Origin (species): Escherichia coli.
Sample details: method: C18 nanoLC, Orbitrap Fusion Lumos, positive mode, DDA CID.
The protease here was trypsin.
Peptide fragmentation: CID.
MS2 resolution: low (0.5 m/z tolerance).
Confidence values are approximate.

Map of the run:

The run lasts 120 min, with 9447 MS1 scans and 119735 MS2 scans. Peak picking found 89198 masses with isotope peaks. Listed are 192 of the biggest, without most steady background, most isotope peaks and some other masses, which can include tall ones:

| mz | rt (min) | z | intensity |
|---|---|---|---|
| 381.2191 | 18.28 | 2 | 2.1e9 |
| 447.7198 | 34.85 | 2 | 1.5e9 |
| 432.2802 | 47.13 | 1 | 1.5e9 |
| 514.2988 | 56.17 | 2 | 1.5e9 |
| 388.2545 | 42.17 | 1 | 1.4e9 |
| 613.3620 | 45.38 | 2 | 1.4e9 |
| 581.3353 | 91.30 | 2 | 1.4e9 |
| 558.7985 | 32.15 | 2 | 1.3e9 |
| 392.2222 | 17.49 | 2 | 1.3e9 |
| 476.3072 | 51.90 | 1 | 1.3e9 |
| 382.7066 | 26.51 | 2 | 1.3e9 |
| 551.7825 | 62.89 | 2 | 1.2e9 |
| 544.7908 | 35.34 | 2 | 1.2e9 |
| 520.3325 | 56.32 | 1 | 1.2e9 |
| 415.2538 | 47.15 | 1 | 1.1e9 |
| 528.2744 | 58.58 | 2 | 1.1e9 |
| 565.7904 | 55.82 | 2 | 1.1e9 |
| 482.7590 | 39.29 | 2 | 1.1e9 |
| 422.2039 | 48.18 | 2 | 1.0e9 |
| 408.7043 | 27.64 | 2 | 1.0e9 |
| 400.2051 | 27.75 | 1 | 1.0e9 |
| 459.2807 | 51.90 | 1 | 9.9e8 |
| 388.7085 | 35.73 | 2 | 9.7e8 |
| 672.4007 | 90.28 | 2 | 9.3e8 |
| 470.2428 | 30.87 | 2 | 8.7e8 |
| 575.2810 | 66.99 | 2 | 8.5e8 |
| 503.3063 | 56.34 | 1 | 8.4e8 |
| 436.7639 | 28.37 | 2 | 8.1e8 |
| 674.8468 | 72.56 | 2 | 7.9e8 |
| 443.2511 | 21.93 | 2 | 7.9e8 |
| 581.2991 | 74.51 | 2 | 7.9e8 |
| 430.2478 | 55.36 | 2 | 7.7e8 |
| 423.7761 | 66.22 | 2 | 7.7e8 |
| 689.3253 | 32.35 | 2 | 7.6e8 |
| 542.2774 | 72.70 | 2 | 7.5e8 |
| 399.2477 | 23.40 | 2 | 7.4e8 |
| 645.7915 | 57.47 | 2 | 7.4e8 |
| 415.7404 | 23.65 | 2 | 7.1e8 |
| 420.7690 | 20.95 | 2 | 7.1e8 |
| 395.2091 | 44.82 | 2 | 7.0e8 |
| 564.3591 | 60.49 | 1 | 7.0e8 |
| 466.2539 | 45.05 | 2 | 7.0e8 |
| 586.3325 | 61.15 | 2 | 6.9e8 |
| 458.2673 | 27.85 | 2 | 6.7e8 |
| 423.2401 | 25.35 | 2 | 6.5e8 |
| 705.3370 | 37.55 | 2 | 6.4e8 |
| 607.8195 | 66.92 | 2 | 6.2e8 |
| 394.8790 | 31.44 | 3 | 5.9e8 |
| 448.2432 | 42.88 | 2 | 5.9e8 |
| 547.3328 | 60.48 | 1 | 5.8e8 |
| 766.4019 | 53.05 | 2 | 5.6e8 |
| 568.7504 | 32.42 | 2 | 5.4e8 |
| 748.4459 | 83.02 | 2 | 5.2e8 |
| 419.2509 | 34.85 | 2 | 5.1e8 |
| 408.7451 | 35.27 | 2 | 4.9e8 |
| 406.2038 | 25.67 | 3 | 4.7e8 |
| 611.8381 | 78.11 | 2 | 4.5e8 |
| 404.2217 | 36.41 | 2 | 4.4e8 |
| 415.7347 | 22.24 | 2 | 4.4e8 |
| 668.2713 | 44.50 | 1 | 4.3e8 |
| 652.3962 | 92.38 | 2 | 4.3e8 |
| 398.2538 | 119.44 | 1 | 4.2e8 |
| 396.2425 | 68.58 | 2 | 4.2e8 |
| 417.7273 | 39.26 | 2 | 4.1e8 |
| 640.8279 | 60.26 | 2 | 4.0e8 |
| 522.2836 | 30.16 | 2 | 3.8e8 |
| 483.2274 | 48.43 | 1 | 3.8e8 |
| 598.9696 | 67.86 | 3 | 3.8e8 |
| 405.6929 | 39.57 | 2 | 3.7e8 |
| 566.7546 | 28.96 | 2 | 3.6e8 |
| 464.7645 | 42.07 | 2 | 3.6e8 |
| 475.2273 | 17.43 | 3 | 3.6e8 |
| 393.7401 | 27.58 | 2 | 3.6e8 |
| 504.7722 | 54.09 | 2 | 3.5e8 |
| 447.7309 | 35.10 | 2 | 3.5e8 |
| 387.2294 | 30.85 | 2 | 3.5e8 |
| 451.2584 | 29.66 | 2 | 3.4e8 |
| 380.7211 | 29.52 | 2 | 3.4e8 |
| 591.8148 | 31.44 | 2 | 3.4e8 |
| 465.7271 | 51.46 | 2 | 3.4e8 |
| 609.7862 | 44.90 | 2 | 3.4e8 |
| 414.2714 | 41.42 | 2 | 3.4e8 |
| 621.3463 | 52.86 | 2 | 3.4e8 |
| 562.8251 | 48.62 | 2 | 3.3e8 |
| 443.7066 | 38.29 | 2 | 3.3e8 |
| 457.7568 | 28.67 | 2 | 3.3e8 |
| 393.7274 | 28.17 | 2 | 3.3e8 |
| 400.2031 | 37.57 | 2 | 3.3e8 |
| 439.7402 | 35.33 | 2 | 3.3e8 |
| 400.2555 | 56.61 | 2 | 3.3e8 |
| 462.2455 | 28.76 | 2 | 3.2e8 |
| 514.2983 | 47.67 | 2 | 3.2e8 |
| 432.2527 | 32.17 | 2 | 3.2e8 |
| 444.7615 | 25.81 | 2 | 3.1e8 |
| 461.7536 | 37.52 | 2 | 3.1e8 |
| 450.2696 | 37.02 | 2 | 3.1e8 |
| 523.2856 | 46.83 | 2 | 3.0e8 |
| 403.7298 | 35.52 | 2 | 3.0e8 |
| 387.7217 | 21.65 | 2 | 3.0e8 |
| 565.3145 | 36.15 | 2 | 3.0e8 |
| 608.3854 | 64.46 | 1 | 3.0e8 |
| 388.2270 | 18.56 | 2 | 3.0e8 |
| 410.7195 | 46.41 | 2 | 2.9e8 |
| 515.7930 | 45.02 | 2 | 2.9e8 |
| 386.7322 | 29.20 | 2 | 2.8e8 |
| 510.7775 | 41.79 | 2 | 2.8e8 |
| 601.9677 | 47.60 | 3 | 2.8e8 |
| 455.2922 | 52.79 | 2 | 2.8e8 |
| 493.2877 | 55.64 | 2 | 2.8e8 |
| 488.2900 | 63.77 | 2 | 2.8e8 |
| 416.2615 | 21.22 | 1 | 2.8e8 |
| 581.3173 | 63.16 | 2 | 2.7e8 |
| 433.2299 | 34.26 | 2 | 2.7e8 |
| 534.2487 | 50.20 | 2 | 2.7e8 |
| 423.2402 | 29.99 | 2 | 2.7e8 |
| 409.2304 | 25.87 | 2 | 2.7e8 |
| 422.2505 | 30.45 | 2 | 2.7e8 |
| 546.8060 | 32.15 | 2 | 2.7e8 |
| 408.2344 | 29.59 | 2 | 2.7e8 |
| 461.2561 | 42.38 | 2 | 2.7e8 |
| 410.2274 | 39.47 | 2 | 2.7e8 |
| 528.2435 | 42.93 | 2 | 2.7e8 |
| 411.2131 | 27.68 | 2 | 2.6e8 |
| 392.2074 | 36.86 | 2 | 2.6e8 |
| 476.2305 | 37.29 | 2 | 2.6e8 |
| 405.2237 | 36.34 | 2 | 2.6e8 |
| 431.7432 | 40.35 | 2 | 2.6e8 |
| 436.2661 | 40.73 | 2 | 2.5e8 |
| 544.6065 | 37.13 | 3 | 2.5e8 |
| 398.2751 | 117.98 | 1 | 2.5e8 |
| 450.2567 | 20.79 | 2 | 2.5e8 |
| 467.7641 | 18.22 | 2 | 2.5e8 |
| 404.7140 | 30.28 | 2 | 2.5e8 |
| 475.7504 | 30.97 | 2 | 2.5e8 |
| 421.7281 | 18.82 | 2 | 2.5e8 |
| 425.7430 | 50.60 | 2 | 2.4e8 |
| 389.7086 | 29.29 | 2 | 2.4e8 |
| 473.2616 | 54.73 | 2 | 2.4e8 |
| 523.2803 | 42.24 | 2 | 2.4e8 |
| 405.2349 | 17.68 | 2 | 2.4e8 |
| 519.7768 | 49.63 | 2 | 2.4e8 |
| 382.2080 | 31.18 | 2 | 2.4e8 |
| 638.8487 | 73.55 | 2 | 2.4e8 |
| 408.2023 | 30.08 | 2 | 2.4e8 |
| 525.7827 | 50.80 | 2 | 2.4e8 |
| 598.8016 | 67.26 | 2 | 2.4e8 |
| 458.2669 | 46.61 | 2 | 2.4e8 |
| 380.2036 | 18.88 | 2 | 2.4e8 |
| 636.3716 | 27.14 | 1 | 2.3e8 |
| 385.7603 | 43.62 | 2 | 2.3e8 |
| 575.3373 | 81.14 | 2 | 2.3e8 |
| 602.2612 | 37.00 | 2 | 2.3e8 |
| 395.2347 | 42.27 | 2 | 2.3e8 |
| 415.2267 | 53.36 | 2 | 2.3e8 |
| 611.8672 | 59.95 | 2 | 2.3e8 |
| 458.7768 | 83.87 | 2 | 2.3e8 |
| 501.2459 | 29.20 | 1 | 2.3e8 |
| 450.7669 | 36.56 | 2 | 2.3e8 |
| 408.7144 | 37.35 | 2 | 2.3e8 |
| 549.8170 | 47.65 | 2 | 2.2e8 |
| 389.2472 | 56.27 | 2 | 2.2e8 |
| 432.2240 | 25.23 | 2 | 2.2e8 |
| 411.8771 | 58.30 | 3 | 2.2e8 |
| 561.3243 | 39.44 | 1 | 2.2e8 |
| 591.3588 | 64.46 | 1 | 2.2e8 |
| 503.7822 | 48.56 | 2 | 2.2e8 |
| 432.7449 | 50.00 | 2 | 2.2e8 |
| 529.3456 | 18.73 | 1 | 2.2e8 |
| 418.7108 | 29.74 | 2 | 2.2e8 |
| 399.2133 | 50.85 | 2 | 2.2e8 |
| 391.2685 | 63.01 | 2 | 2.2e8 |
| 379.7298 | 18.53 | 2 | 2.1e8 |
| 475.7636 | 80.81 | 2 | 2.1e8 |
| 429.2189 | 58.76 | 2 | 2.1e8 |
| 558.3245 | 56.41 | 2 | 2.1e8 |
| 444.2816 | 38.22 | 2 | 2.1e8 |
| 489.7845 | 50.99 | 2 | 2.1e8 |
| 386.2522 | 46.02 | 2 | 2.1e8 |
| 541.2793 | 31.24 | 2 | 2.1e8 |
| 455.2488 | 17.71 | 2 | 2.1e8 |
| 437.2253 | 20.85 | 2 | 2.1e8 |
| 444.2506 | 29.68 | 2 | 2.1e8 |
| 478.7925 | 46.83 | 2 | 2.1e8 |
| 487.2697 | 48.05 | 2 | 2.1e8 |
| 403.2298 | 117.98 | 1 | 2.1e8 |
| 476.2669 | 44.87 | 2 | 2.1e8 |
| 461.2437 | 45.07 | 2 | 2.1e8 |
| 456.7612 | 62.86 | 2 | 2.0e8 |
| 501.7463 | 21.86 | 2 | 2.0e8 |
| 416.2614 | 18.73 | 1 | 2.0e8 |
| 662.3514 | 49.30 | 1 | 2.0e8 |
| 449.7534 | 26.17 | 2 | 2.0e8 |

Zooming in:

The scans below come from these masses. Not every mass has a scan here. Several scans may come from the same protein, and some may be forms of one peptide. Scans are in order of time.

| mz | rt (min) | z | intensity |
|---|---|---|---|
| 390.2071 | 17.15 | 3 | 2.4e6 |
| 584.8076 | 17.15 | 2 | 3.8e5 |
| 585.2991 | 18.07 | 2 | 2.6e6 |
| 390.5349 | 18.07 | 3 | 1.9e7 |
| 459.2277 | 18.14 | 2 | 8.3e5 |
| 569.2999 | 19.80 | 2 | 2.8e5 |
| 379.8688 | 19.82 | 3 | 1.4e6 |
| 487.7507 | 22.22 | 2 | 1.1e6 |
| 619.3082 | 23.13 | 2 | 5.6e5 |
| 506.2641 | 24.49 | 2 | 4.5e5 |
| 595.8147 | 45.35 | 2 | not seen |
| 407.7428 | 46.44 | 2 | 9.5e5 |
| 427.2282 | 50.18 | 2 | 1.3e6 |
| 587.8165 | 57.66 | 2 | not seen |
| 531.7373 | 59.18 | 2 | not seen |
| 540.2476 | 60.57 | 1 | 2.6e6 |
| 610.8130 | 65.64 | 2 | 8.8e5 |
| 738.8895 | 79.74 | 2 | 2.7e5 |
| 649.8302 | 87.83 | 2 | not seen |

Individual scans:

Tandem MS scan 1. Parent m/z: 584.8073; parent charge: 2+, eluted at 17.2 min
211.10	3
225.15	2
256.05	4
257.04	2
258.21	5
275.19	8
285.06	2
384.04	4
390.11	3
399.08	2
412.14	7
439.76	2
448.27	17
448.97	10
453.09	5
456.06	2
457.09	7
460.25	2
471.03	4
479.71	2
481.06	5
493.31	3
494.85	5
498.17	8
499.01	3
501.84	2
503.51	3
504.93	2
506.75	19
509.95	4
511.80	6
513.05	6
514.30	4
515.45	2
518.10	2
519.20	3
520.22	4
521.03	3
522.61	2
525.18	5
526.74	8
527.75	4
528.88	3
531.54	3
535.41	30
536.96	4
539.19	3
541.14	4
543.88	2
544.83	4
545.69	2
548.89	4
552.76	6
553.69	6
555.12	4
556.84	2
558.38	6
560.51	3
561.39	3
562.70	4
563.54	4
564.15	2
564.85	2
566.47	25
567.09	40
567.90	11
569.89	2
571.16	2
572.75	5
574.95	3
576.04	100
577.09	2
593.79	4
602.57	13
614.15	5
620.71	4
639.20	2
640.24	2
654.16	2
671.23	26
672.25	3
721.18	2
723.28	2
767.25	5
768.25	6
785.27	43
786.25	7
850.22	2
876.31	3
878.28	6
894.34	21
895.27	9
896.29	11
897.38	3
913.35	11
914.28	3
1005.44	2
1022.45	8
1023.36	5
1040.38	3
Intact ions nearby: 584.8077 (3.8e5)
Ion assignments:
precursor-H2O++ 576.04
y7 785.27
y10++ 535.41
y6 671.23
b9 894.34
y9++ 506.75
y8 913.35
y8-NH3 896.29
b9 iso1 895.27
b10 1022.45
b5 498.17
y2 275.19
y3 412.14
y7 iso1 786.25
y7-NH3 768.25
y5 614.15
y7-H2O 767.25
b10 iso1 1023.36
b3 256.05
b6 555.12
b5 iso1 499.01
y8-NH3 iso1 897.38
y8 iso1 914.28
y6 iso1 672.25
b9-H2O 876.31
b7-NH3 639.20
Call: VGVQNGTTHQK (confident, 99%)
Protein: Putative ABC transporter arginine-binding protein 2 (artI, P30859)

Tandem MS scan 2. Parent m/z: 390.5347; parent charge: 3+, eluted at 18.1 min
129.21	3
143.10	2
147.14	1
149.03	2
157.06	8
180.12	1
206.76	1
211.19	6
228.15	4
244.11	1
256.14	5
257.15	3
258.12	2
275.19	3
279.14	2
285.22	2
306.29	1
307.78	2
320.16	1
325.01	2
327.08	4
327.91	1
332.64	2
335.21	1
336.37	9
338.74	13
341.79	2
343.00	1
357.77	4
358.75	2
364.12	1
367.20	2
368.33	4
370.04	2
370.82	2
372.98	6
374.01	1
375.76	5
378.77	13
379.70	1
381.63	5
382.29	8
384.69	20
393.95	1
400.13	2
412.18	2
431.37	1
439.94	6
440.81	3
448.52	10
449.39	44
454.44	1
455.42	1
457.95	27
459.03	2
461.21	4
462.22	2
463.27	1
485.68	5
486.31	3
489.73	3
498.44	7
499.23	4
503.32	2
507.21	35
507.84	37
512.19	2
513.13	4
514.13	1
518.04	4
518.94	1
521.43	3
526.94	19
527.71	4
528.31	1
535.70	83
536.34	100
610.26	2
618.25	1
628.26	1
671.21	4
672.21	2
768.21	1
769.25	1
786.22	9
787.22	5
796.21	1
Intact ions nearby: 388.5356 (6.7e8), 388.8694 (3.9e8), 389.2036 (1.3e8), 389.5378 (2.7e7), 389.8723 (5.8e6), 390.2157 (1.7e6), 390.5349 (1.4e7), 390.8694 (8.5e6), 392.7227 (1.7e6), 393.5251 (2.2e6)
Against scan 1, the neutral mass is about 0.98 Da heavier. The peaks in common include that scan's b3, y2, y6, y9++ and y10++.
Ion assignments:
y10++ 535.70
y9++ 507.21
y8++ 457.95
y10-H2O++ 526.94
y9+++ 338.74
b9++ 448.52
y7 786.22
y6++ 336.37
b2 157.06
y7 iso1 787.22
b3 256.14
y4 513.13
a3 228.15
y6 671.21
y2 275.19
y6 iso1 672.21
y4 iso1 514.13
Call: VGVQN[Deamidated]GTTHQK (confident, 98%)
Protein: Putative ABC transporter arginine-binding protein 2 (artI, P30859)

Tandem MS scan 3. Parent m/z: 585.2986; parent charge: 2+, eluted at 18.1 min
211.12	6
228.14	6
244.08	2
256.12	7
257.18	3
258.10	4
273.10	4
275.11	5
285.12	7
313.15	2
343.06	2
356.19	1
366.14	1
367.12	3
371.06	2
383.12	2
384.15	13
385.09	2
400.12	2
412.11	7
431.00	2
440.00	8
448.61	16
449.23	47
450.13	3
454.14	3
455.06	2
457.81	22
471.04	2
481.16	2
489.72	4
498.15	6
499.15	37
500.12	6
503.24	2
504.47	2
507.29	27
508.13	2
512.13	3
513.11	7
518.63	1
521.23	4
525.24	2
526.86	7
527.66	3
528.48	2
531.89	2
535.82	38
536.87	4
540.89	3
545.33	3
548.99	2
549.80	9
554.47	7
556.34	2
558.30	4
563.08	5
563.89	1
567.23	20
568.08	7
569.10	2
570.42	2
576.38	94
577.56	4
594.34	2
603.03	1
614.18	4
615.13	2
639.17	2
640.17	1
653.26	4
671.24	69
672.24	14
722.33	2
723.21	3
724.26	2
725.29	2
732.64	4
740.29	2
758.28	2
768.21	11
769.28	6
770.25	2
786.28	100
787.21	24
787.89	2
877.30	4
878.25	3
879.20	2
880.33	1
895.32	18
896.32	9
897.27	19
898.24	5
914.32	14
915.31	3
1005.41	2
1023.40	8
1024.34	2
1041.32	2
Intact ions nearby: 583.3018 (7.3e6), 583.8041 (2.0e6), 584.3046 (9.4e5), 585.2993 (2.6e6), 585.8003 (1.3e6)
The same neutral mass as scan 2, at another charge and at about the same time. The peaks in common include scan 2's b3, y2, y4, y6, y7, y8++, y9++ and y10++.
Ion assignments:
y7 786.28
precursor-H2O++ 576.38
y6 671.24
y10++ 535.82
b5 499.15
y9++ 507.29
y7 iso1 787.21
y8++ 457.81
y8-NH3 897.27
b9 895.32
y8-H2O++ or b9++ 448.61
y8 914.32
y6 iso1 672.24
b4 384.15
y7-H2O 768.21
b10 1023.40
y4 513.11
y3 412.11
b3 256.12
a3 228.14
b5 iso1 500.12
y2 275.11
y8-NH3 iso1 898.24
y5 614.18
y2-NH3 258.10
b9-H2O 877.30
y6-H2O 653.26
y8 iso1 915.31
b4-NH3 367.12
b10-H2O 1005.41
b5-H2O 481.16
b8-H2O 740.29
y5 iso1 615.13
b10 iso1 1024.34
b8 758.28
b4 iso1 385.09
Call: VGVQN[Deamidated]GTTHQK (confident, 98%)
Protein: Putative ABC transporter arginine-binding protein 2 (artI, P30859)

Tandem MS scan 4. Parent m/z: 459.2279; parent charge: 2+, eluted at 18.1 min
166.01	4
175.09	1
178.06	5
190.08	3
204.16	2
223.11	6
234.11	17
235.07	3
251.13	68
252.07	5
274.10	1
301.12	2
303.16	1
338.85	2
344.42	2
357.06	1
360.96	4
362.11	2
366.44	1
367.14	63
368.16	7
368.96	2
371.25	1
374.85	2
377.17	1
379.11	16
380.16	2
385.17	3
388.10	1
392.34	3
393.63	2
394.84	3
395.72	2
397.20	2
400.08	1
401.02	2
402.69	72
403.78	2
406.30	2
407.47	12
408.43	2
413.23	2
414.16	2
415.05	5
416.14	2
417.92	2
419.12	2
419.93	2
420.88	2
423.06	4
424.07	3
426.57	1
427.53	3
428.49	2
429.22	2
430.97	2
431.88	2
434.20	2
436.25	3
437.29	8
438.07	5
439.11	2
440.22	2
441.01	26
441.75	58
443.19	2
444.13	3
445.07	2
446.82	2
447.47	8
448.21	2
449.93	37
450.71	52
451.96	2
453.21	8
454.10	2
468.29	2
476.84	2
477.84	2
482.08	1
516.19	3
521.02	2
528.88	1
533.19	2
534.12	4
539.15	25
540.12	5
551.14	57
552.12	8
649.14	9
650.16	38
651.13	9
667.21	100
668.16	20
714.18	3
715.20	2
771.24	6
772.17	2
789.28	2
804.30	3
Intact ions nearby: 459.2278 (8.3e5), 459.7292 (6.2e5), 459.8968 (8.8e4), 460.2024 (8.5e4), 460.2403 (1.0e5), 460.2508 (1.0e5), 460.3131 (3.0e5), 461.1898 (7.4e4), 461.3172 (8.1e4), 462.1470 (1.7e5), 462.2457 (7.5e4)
Ion assignments:
y6 667.21
y7++ 402.69
b2 251.13
y3 367.14
b5 551.14
y6-NH3 650.16
precursor-H2O++ 449.93
y5 539.15
y6 iso1 668.16
b3 379.11
y6-H2O 649.14
y6-NH3 iso1 651.13
b5 iso1 552.12
y3 iso1 368.16
a2 223.11
b7 771.24
y5 iso1 540.12
b5-NH3 534.12
b4 436.25
b6 714.18
y7 804.30
b5-H2O 533.19
b4-NH3 419.12
b3 iso1 380.16
b7 iso1 772.17
b6 iso1 715.20
Call: LHQGDYGK (confident, 99%)
Protein: 1-(5-phosphoribosyl)-5-[(5-phosphoribosylamino)methylideneamino] imidazole-4-carboxamide isomerase (hisA, P10371)

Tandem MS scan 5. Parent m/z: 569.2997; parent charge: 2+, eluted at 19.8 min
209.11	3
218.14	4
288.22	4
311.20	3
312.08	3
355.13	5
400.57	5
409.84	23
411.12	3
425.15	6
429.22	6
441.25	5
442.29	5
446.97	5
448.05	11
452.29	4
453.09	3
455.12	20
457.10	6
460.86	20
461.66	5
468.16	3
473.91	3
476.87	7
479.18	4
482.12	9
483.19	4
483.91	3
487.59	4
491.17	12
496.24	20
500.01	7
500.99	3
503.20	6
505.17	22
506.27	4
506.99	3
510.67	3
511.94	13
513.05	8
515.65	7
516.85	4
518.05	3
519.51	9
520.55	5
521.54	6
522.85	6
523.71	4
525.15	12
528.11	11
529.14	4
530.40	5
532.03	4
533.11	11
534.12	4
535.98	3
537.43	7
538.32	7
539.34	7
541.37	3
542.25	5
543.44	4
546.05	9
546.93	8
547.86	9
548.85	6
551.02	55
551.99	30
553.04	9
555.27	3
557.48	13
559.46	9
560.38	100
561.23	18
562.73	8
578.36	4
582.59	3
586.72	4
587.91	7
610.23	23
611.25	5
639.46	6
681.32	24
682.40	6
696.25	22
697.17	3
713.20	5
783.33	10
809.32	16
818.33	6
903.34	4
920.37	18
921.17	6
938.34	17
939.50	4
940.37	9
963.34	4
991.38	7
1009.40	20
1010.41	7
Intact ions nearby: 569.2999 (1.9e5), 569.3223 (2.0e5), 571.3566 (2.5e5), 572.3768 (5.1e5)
Ion assignments:
precursor-H2O++ 560.38
y6 681.32
y5 610.23
y7++ 409.84
b7-NH3 696.25
y8++ 491.17
b5 528.11
b4 457.10
y7 818.33
y3 425.15
y6 iso1 682.40
a4 429.22
y5 iso1 611.25
b7 713.20
b5 iso1 529.14
y2 288.22
b7-NH3 iso1 697.17
Call: VGYHAGQHIR (confident, 99%)
Protein: Glutathione/L-cysteine transport system ATP-binding/permease protein CydD (cydD, P29018)

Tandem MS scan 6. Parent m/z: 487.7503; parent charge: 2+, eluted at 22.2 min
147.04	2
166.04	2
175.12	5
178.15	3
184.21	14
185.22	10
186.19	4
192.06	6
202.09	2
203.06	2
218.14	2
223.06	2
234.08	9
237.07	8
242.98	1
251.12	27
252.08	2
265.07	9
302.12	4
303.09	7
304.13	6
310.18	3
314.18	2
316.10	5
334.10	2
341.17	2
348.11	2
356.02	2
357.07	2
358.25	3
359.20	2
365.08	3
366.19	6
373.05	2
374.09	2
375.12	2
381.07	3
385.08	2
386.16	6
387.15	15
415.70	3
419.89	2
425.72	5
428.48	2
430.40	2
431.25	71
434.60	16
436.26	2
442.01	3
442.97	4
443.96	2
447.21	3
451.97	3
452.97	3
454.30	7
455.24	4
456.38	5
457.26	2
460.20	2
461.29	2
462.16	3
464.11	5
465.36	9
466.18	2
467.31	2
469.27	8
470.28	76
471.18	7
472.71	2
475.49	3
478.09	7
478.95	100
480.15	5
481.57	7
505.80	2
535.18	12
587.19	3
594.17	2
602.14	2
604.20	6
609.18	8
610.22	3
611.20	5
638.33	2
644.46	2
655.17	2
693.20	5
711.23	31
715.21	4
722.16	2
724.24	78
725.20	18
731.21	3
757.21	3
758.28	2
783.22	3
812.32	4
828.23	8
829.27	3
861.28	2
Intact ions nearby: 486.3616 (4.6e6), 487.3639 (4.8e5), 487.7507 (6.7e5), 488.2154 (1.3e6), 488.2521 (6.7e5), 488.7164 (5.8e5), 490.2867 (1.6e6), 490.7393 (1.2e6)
Ion assignments:
precursor-H2O++ 478.95
y6 724.24
y7++ 431.25
b2 251.12
y6 iso1 725.20
b7 828.23
y5 609.18
b3 366.19
b6 757.21
y3 381.07
b7 iso1 829.27
y5 iso1 610.22
y2 218.14
a2 223.06
b5 594.17
b6 iso1 758.28
Call: LHDEVYAK (confident, 99%)
Protein: DnaA initiator-associating protein DiaA (diaA, P66818)

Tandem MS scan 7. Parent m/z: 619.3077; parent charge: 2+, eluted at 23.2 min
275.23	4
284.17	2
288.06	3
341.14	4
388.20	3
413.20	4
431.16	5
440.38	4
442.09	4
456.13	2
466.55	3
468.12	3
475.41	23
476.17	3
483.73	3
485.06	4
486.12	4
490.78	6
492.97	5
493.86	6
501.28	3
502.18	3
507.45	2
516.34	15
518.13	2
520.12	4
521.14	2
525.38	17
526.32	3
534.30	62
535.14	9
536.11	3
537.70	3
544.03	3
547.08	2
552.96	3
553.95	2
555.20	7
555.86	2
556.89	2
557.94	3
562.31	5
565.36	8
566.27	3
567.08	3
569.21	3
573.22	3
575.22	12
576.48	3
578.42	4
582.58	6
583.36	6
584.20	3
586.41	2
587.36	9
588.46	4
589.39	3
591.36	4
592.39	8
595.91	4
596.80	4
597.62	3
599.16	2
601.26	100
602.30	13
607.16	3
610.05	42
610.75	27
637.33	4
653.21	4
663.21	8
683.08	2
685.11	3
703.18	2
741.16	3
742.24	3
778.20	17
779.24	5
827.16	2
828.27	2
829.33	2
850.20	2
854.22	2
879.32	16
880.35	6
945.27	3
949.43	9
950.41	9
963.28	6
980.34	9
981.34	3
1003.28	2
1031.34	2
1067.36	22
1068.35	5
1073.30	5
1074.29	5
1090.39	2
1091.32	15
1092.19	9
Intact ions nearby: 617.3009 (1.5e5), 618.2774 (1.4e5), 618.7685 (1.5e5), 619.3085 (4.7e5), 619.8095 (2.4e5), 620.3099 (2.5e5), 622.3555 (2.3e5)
Ion assignments:
y9++ 534.30
precursor-H2O++ 610.05
y9 1067.36
y6 778.20
y7 879.32
b10 1091.32
b6 575.22
y4 535.14
b10 iso1 1092.19
y8 980.34
y5 663.21
y7 iso1 880.35
y9 iso1 1068.35
y6 iso1 779.24
b5-H2O 442.09
b4-H2O 341.14
y3 388.20
y8 iso1 981.34
y4 iso1 536.11
b9-H2O 945.27
b7 703.18
y4-NH3 518.13
b8 850.20
Call: AVSTTDQM[Oxidation]LQK (confident, 99%)
Protein: Flagellar basal-body rod protein FlgG (flgG, P0ABX7)

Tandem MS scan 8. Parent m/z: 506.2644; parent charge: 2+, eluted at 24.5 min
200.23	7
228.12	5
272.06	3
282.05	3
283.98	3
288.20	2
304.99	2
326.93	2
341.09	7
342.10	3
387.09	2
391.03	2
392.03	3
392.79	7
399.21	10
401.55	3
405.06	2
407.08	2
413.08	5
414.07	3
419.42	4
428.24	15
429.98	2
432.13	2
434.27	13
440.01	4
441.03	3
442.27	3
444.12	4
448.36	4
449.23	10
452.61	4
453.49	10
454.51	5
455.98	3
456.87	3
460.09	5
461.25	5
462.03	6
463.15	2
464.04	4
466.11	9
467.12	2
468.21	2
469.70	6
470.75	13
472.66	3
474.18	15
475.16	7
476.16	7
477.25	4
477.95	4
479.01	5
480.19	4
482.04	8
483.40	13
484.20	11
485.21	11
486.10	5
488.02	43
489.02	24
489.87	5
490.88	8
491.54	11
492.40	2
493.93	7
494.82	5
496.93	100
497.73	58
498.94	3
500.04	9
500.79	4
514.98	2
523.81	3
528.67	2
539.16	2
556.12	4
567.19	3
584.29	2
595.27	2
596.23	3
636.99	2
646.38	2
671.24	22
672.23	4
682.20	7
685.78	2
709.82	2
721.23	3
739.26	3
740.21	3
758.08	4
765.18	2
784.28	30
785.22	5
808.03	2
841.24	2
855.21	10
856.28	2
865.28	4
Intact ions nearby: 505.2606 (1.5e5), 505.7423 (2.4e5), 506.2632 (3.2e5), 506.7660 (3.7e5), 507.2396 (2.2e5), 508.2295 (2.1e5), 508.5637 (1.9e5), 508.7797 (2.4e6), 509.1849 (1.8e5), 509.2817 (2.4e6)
Ion assignments:
precursor-H2O++ 496.93
y7 784.28
y6 671.24
y4 428.24
y8++ 449.23
b3 341.09
b2 228.12
y7 iso1 785.22
y6 iso1 672.23
b8 865.28
b6 721.23
b5-NH3 567.19
b5 584.29
y5-NH3 539.16
Call: NLIDQHSGK (confident, 99%)
Protein: Sensory histidine kinase/phosphatase NtrB (glnL, P0AFB6)

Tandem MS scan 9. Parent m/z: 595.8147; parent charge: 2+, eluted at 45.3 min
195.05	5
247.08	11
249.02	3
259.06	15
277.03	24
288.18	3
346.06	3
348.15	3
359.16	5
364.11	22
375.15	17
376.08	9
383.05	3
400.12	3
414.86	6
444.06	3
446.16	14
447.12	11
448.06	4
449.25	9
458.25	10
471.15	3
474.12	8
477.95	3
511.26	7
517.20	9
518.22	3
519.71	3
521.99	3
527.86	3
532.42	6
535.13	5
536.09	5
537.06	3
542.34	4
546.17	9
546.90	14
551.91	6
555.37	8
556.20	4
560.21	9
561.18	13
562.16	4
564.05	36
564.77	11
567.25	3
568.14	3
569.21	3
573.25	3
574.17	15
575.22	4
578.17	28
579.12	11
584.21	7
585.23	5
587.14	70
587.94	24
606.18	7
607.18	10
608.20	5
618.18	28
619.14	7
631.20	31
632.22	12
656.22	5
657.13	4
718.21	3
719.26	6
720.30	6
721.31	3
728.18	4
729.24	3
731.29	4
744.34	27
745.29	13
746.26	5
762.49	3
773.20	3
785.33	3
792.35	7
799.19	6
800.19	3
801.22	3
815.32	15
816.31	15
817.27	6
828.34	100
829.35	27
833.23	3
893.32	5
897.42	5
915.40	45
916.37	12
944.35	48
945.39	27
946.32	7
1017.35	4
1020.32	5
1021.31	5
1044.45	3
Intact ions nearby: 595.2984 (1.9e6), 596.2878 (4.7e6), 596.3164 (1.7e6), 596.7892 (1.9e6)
Ion assignments:
precursor-H2O++ 587.14
y9 944.35
y6 631.20
y9 iso1 945.39
y7 744.34
y3 375.15
b8 816.31
y8 815.32
y5++ 259.06
y4 446.16
b7 745.29
y6 iso1 632.22
b4 447.12
b2 247.08
b5 560.21
y5 517.20
y10++ 546.17
b3 376.08
b8 iso1 817.27
b8-NH3 799.19
b7 iso1 746.26
b6-H2O 656.22
b4 iso1 448.06
b7-NH3 728.18
y2 288.18
y5 iso1 518.22
a3 348.15
b8-NH3 iso1 800.19
Call: VM[Oxidation]EALNAASLR (confident, 99%)
Protein: Glutathione/L-cysteine transport system ATP-binding/permease protein CydD (cydD, P29018)

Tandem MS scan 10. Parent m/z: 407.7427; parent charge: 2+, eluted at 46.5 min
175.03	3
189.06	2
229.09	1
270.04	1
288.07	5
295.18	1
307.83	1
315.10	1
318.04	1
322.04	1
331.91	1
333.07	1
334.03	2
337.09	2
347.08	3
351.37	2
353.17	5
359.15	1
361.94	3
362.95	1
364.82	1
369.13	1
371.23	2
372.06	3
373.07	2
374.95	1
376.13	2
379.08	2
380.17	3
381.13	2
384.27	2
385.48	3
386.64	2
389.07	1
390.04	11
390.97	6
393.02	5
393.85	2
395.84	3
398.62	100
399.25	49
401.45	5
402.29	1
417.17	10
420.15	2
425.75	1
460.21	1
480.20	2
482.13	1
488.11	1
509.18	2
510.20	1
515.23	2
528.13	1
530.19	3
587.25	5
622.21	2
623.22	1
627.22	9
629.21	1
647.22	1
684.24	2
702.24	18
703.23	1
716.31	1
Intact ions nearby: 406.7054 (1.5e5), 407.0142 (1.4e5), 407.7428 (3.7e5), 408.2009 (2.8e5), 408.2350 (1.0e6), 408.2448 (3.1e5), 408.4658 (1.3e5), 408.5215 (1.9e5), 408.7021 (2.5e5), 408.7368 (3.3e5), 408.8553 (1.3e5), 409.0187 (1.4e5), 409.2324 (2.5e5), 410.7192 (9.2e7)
Ion assignments:
precursor-H2O++ 398.62
y3 417.17
y2 288.07
y5 587.25
b4-H2O 380.17
y1 175.03
y4 530.19
Call: INGIELR (confident, 98%)
Protein: Glutathione/L-cysteine transport system ATP-binding/permease protein CydD (cydD, P29018)

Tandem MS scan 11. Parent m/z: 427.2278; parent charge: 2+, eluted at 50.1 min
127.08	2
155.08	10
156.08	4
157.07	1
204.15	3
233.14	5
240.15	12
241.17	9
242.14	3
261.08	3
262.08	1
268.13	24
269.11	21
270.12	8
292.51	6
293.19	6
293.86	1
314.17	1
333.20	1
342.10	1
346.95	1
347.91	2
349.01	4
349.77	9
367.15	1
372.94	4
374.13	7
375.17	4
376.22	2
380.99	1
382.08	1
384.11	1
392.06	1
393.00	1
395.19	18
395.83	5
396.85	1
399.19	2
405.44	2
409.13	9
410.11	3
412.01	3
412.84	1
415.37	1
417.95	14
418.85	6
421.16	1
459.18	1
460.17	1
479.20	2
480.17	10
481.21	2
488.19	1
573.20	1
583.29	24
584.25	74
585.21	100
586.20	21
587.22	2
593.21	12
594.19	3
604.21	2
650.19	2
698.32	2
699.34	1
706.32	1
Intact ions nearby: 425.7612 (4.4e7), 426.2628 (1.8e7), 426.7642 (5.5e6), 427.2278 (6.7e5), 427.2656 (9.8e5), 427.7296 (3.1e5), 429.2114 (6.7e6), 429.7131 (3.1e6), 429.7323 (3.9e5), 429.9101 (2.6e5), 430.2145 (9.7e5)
Ion assignments:
precursor-H2O++ 417.95
y5 593.21
y4 480.17
b3 374.13
a2 233.14
y5 iso1 594.19
b2 261.08
y2 204.15
y4 iso1 481.21
Call: M[Oxidation]LIFEGK (probable, 90%)
Protein: Sulfurtransferase TusE (tusE, Q8XD82)

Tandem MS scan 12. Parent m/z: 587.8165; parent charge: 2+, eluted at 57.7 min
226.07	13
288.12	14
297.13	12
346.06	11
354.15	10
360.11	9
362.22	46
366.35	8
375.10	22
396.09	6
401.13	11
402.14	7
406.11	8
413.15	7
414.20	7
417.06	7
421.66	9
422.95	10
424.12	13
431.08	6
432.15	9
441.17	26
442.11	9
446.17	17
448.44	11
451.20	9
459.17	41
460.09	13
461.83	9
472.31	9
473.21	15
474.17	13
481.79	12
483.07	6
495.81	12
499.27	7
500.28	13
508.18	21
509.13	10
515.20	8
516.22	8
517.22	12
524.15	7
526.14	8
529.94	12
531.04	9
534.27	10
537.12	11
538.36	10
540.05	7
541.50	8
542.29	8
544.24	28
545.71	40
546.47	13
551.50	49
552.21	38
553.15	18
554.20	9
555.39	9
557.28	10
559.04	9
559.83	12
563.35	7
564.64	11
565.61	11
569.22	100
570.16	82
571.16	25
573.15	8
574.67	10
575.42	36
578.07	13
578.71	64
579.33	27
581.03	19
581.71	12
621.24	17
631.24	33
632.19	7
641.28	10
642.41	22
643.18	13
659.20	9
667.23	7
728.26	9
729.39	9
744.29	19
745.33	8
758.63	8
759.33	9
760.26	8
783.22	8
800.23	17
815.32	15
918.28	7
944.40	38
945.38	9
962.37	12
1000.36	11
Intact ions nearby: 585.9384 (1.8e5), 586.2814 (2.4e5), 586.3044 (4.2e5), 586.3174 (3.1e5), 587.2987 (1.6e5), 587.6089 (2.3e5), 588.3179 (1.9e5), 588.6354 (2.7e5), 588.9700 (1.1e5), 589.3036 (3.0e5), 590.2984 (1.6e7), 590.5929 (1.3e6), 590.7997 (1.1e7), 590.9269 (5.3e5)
Against scan 9, this peptide measures about 16.00 Da lighter. Recurring here: that scan's y2, y3, y4, y5, y6, y7, y8 and y9. Shifted by that mass: that scan's b3 to 360.11, b4 to 431.08, b5 to 544.24, b8 to 800.23.
Ion assignments:
precursor-H2O++ 578.71
y9 944.40
y6 631.24
b5 544.24
y3 375.10
y7 744.29
b8 800.23
y4 446.17
y8 815.32
y2 288.12
y5 517.22
b10 1000.36
y9 iso1 945.38
b3 360.11
b8-NH3 783.22
y7 iso1 745.33
b5-H2O 526.14
y6 iso1 632.19
y5-H2O 499.27
b4-H2O 413.15
b4 431.08
Call: VMEALNAASLR (confident, 99%)
Protein: Glutathione/L-cysteine transport system ATP-binding/permease protein CydD (cydD, P29018)

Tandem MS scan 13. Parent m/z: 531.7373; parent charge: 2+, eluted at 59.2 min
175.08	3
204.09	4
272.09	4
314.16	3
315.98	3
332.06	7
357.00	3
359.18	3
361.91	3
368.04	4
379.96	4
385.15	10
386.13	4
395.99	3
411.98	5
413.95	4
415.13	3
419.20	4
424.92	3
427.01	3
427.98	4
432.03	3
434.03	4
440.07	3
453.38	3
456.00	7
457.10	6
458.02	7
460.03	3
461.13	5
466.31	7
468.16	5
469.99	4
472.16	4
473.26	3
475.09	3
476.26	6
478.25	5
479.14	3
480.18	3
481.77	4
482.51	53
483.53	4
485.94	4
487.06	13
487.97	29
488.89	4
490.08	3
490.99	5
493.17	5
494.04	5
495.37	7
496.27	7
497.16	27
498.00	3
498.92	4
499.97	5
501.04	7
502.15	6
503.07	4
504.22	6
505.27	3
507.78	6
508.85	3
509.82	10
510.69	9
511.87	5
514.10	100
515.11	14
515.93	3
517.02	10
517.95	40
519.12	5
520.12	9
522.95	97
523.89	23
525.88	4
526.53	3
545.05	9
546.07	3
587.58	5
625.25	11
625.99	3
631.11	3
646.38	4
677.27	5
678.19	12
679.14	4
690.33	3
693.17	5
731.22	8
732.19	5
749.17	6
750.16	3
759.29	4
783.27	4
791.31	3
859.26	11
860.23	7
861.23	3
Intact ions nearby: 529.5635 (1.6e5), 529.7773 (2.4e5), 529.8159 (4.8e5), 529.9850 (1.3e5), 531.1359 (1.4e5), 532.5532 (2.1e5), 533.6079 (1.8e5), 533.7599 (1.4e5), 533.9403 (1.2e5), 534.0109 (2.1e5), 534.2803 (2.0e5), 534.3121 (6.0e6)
Ion assignments:
precursor-H2O++ 522.95
y4 517.95
y5 678.19
b7 859.26
b4 385.15
b5 545.05
b6 731.22
b7 iso1 860.23
y3 332.06
y6 749.17
y4 iso1 519.12
y2 204.09
y5 iso1 679.14
y6 iso1 750.16
b5 iso1 546.07
Call: EAIAC[Carbamidomethyl]WQNA (confident, 98%)
Protein: 1-(5-phosphoribosyl)-5-[(5-phosphoribosylamino)methylideneamino] imidazole-4-carboxamide isomerase (hisA, P10371)

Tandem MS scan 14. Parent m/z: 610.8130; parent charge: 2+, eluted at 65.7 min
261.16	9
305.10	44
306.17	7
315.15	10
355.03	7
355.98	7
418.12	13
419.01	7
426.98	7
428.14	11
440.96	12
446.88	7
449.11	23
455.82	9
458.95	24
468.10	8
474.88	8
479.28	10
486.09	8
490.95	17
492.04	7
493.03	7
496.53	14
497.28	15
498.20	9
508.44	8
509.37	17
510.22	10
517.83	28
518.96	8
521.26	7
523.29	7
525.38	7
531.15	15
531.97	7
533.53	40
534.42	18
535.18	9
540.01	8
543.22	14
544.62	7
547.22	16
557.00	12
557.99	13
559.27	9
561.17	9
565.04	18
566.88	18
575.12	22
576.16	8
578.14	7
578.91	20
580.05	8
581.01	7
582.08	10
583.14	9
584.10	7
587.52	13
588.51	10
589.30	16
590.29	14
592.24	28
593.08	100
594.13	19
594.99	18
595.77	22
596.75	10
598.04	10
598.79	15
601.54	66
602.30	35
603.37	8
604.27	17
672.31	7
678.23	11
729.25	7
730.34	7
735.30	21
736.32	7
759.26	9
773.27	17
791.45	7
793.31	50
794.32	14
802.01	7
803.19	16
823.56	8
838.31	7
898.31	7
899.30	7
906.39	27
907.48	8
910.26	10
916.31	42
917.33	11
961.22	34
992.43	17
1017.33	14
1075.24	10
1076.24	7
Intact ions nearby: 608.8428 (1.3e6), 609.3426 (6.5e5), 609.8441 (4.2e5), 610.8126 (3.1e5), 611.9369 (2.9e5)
Ion assignments:
precursor-H2O++ 601.54
y7 793.31
y3 305.10
b8 916.31
y9++ 517.83
y8 906.39
b7 803.19
y5 531.15
b9 1017.33
b5 543.22
y7 iso1 794.32
y4 418.12
y6 678.23
b8 iso1 917.33
b4 428.14
b3 315.15
y8 iso1 907.48
b8-NH3 899.30
b8-H2O 898.31
y5 iso1 531.97
b6-H2O 672.31
Call: ADQIDM[Oxidation]LITGK (confident, 99%)
Protein: HTH-type transcriptional regulator UlaR (ulaR, P0A9W2)

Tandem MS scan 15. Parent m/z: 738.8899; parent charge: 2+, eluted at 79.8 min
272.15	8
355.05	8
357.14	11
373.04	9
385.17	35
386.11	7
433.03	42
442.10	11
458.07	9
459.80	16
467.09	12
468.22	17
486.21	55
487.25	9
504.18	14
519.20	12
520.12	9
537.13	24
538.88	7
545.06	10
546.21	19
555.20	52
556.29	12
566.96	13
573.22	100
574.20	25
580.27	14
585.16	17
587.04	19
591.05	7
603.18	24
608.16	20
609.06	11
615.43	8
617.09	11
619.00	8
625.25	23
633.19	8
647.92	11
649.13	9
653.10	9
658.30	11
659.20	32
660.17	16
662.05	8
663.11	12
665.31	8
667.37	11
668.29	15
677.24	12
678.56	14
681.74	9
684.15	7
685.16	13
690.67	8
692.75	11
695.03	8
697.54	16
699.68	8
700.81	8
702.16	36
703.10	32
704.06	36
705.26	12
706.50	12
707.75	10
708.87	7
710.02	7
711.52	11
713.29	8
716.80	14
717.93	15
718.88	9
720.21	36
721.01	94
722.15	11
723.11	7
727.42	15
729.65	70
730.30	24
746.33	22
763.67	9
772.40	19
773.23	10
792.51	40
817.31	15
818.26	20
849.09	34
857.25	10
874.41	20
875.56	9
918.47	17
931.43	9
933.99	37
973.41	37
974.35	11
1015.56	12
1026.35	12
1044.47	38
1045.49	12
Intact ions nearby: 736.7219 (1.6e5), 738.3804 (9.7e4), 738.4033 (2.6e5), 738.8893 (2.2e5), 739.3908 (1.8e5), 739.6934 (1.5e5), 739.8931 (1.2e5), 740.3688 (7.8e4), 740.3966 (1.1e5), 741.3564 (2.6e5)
Ion assignments:
precursor-H2O++ 729.65
b5-H2O 486.21
y4 433.03
b10 1044.47
y9 973.41
y6 659.20
b6 603.18
y7 746.33
b8 818.26
y8 874.41
y5 546.21
b6-H2O 585.16
y6 iso1 660.17
b5 504.18
b10 iso1 1045.49
y9 iso1 974.35
b9 931.43
b4-H2O 373.04
y8 iso1 875.56
b7-H2O 713.29
Call: AAM[Oxidation]TLVQSLLN[Deamidated]GNK (probable, 85%) / AAM[Oxidation]TLVQSLLNGN[Deamidated]K (unlikely, 10%)
Protein: DnaA initiator-associating protein DiaA (diaA, P66818)

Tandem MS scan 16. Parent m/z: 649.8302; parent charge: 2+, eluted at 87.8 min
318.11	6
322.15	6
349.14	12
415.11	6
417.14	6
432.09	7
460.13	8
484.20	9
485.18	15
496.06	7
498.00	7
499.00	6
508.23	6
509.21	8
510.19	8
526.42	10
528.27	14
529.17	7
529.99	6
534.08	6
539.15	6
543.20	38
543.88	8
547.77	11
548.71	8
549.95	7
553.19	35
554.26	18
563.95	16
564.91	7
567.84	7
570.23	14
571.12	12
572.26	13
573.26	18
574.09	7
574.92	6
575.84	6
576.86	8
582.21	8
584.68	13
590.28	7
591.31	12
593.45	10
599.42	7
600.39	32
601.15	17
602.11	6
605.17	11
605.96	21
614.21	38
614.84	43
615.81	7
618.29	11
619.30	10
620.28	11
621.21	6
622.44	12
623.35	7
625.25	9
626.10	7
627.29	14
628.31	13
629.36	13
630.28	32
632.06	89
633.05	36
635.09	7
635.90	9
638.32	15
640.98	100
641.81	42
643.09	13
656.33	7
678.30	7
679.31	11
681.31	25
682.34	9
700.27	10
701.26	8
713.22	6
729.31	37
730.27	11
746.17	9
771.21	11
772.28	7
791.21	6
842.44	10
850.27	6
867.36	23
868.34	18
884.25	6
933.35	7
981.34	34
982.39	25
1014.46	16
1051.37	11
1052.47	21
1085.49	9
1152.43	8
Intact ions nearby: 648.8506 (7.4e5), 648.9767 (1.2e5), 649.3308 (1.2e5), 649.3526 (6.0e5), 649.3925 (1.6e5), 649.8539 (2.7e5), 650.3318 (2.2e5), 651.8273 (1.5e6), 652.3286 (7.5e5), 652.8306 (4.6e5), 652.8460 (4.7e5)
Ion assignments:
precursor-H2O++ 640.98
y5 553.19
y8 981.34
y6 681.31
y8 iso1 982.39
y7 867.36
y3 349.14
b5 618.29
y9++ 547.77
b9 1051.37
y6 iso1 682.34
b6 746.17
b10 1152.43
b4 432.09
a5 590.28
y4 496.06
b8-NH3 933.35
b3 318.11
b4-NH3 415.11
y7-NH3 850.27
Call: FGINWQGFTTK (confident, 99%)
Protein: Spermidine/putrescine transport system permease protein PotC (potC, P0AFK8)

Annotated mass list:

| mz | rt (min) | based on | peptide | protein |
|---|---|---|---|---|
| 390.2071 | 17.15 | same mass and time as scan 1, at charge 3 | VGVQNGTTHQK | artI |
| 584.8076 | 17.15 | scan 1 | VGVQNGTTHQK | artI |
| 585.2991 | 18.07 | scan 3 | VGVQN[Deamidated]GTTHQK | artI |
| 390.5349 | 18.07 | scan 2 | VGVQN[Deamidated]GTTHQK | artI |
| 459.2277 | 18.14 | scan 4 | LHQGDYGK | hisA |
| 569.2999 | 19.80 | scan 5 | VGYHAGQHIR | cydD |
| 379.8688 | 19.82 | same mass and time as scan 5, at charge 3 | VGYHAGQHIR | cydD |
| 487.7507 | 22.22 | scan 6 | LHDEVYAK | diaA |
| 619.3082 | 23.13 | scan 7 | AVSTTDQM[Oxidation]LQK | flgG |
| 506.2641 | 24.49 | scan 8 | NLIDQHSGK | glnL |
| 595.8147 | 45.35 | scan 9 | VM[Oxidation]EALNAASLR | cydD |
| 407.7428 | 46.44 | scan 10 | INGIELR | cydD |
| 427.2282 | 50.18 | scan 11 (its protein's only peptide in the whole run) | M[Oxidation]LIFEGK | tusE (rests on one peptide) |
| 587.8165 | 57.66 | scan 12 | VMEALNAASLR | cydD |
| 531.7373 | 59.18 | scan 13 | EAIAC[Carbamidomethyl]WQNA | hisA |
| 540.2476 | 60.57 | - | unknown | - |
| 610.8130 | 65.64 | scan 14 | ADQIDM[Oxidation]LITGK | ulaR |
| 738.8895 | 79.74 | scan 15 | AAM[Oxidation]TLVQSLLN[Deamidated]GNK (site uncertain) | diaA |
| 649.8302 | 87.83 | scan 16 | FGINWQGFTTK | potC |

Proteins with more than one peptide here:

- Scans 4 and 13: 2 peptides of 1-(5-phosphoribosyl)-5-[(5-phosphoribosylamino)methylideneamino] imidazole-4-carboxamide isomerase (hisA, P10371). These scans cover residues 16-23 and 237-245 of its 245 residues.
- Scans 5, 9, 10 and 12: 3 peptides of Glutathione/L-cysteine transport system ATP-binding/permease protein CydD (cydD, P29018). These scans cover residues 86-95, 408-414 and 524-534 of its 588 residues.
- Scans 6 and 15: 2 peptides of DnaA initiator-associating protein DiaA (diaA, P66818). These scans cover residues 30-43 and 94-101 of its 196 residues.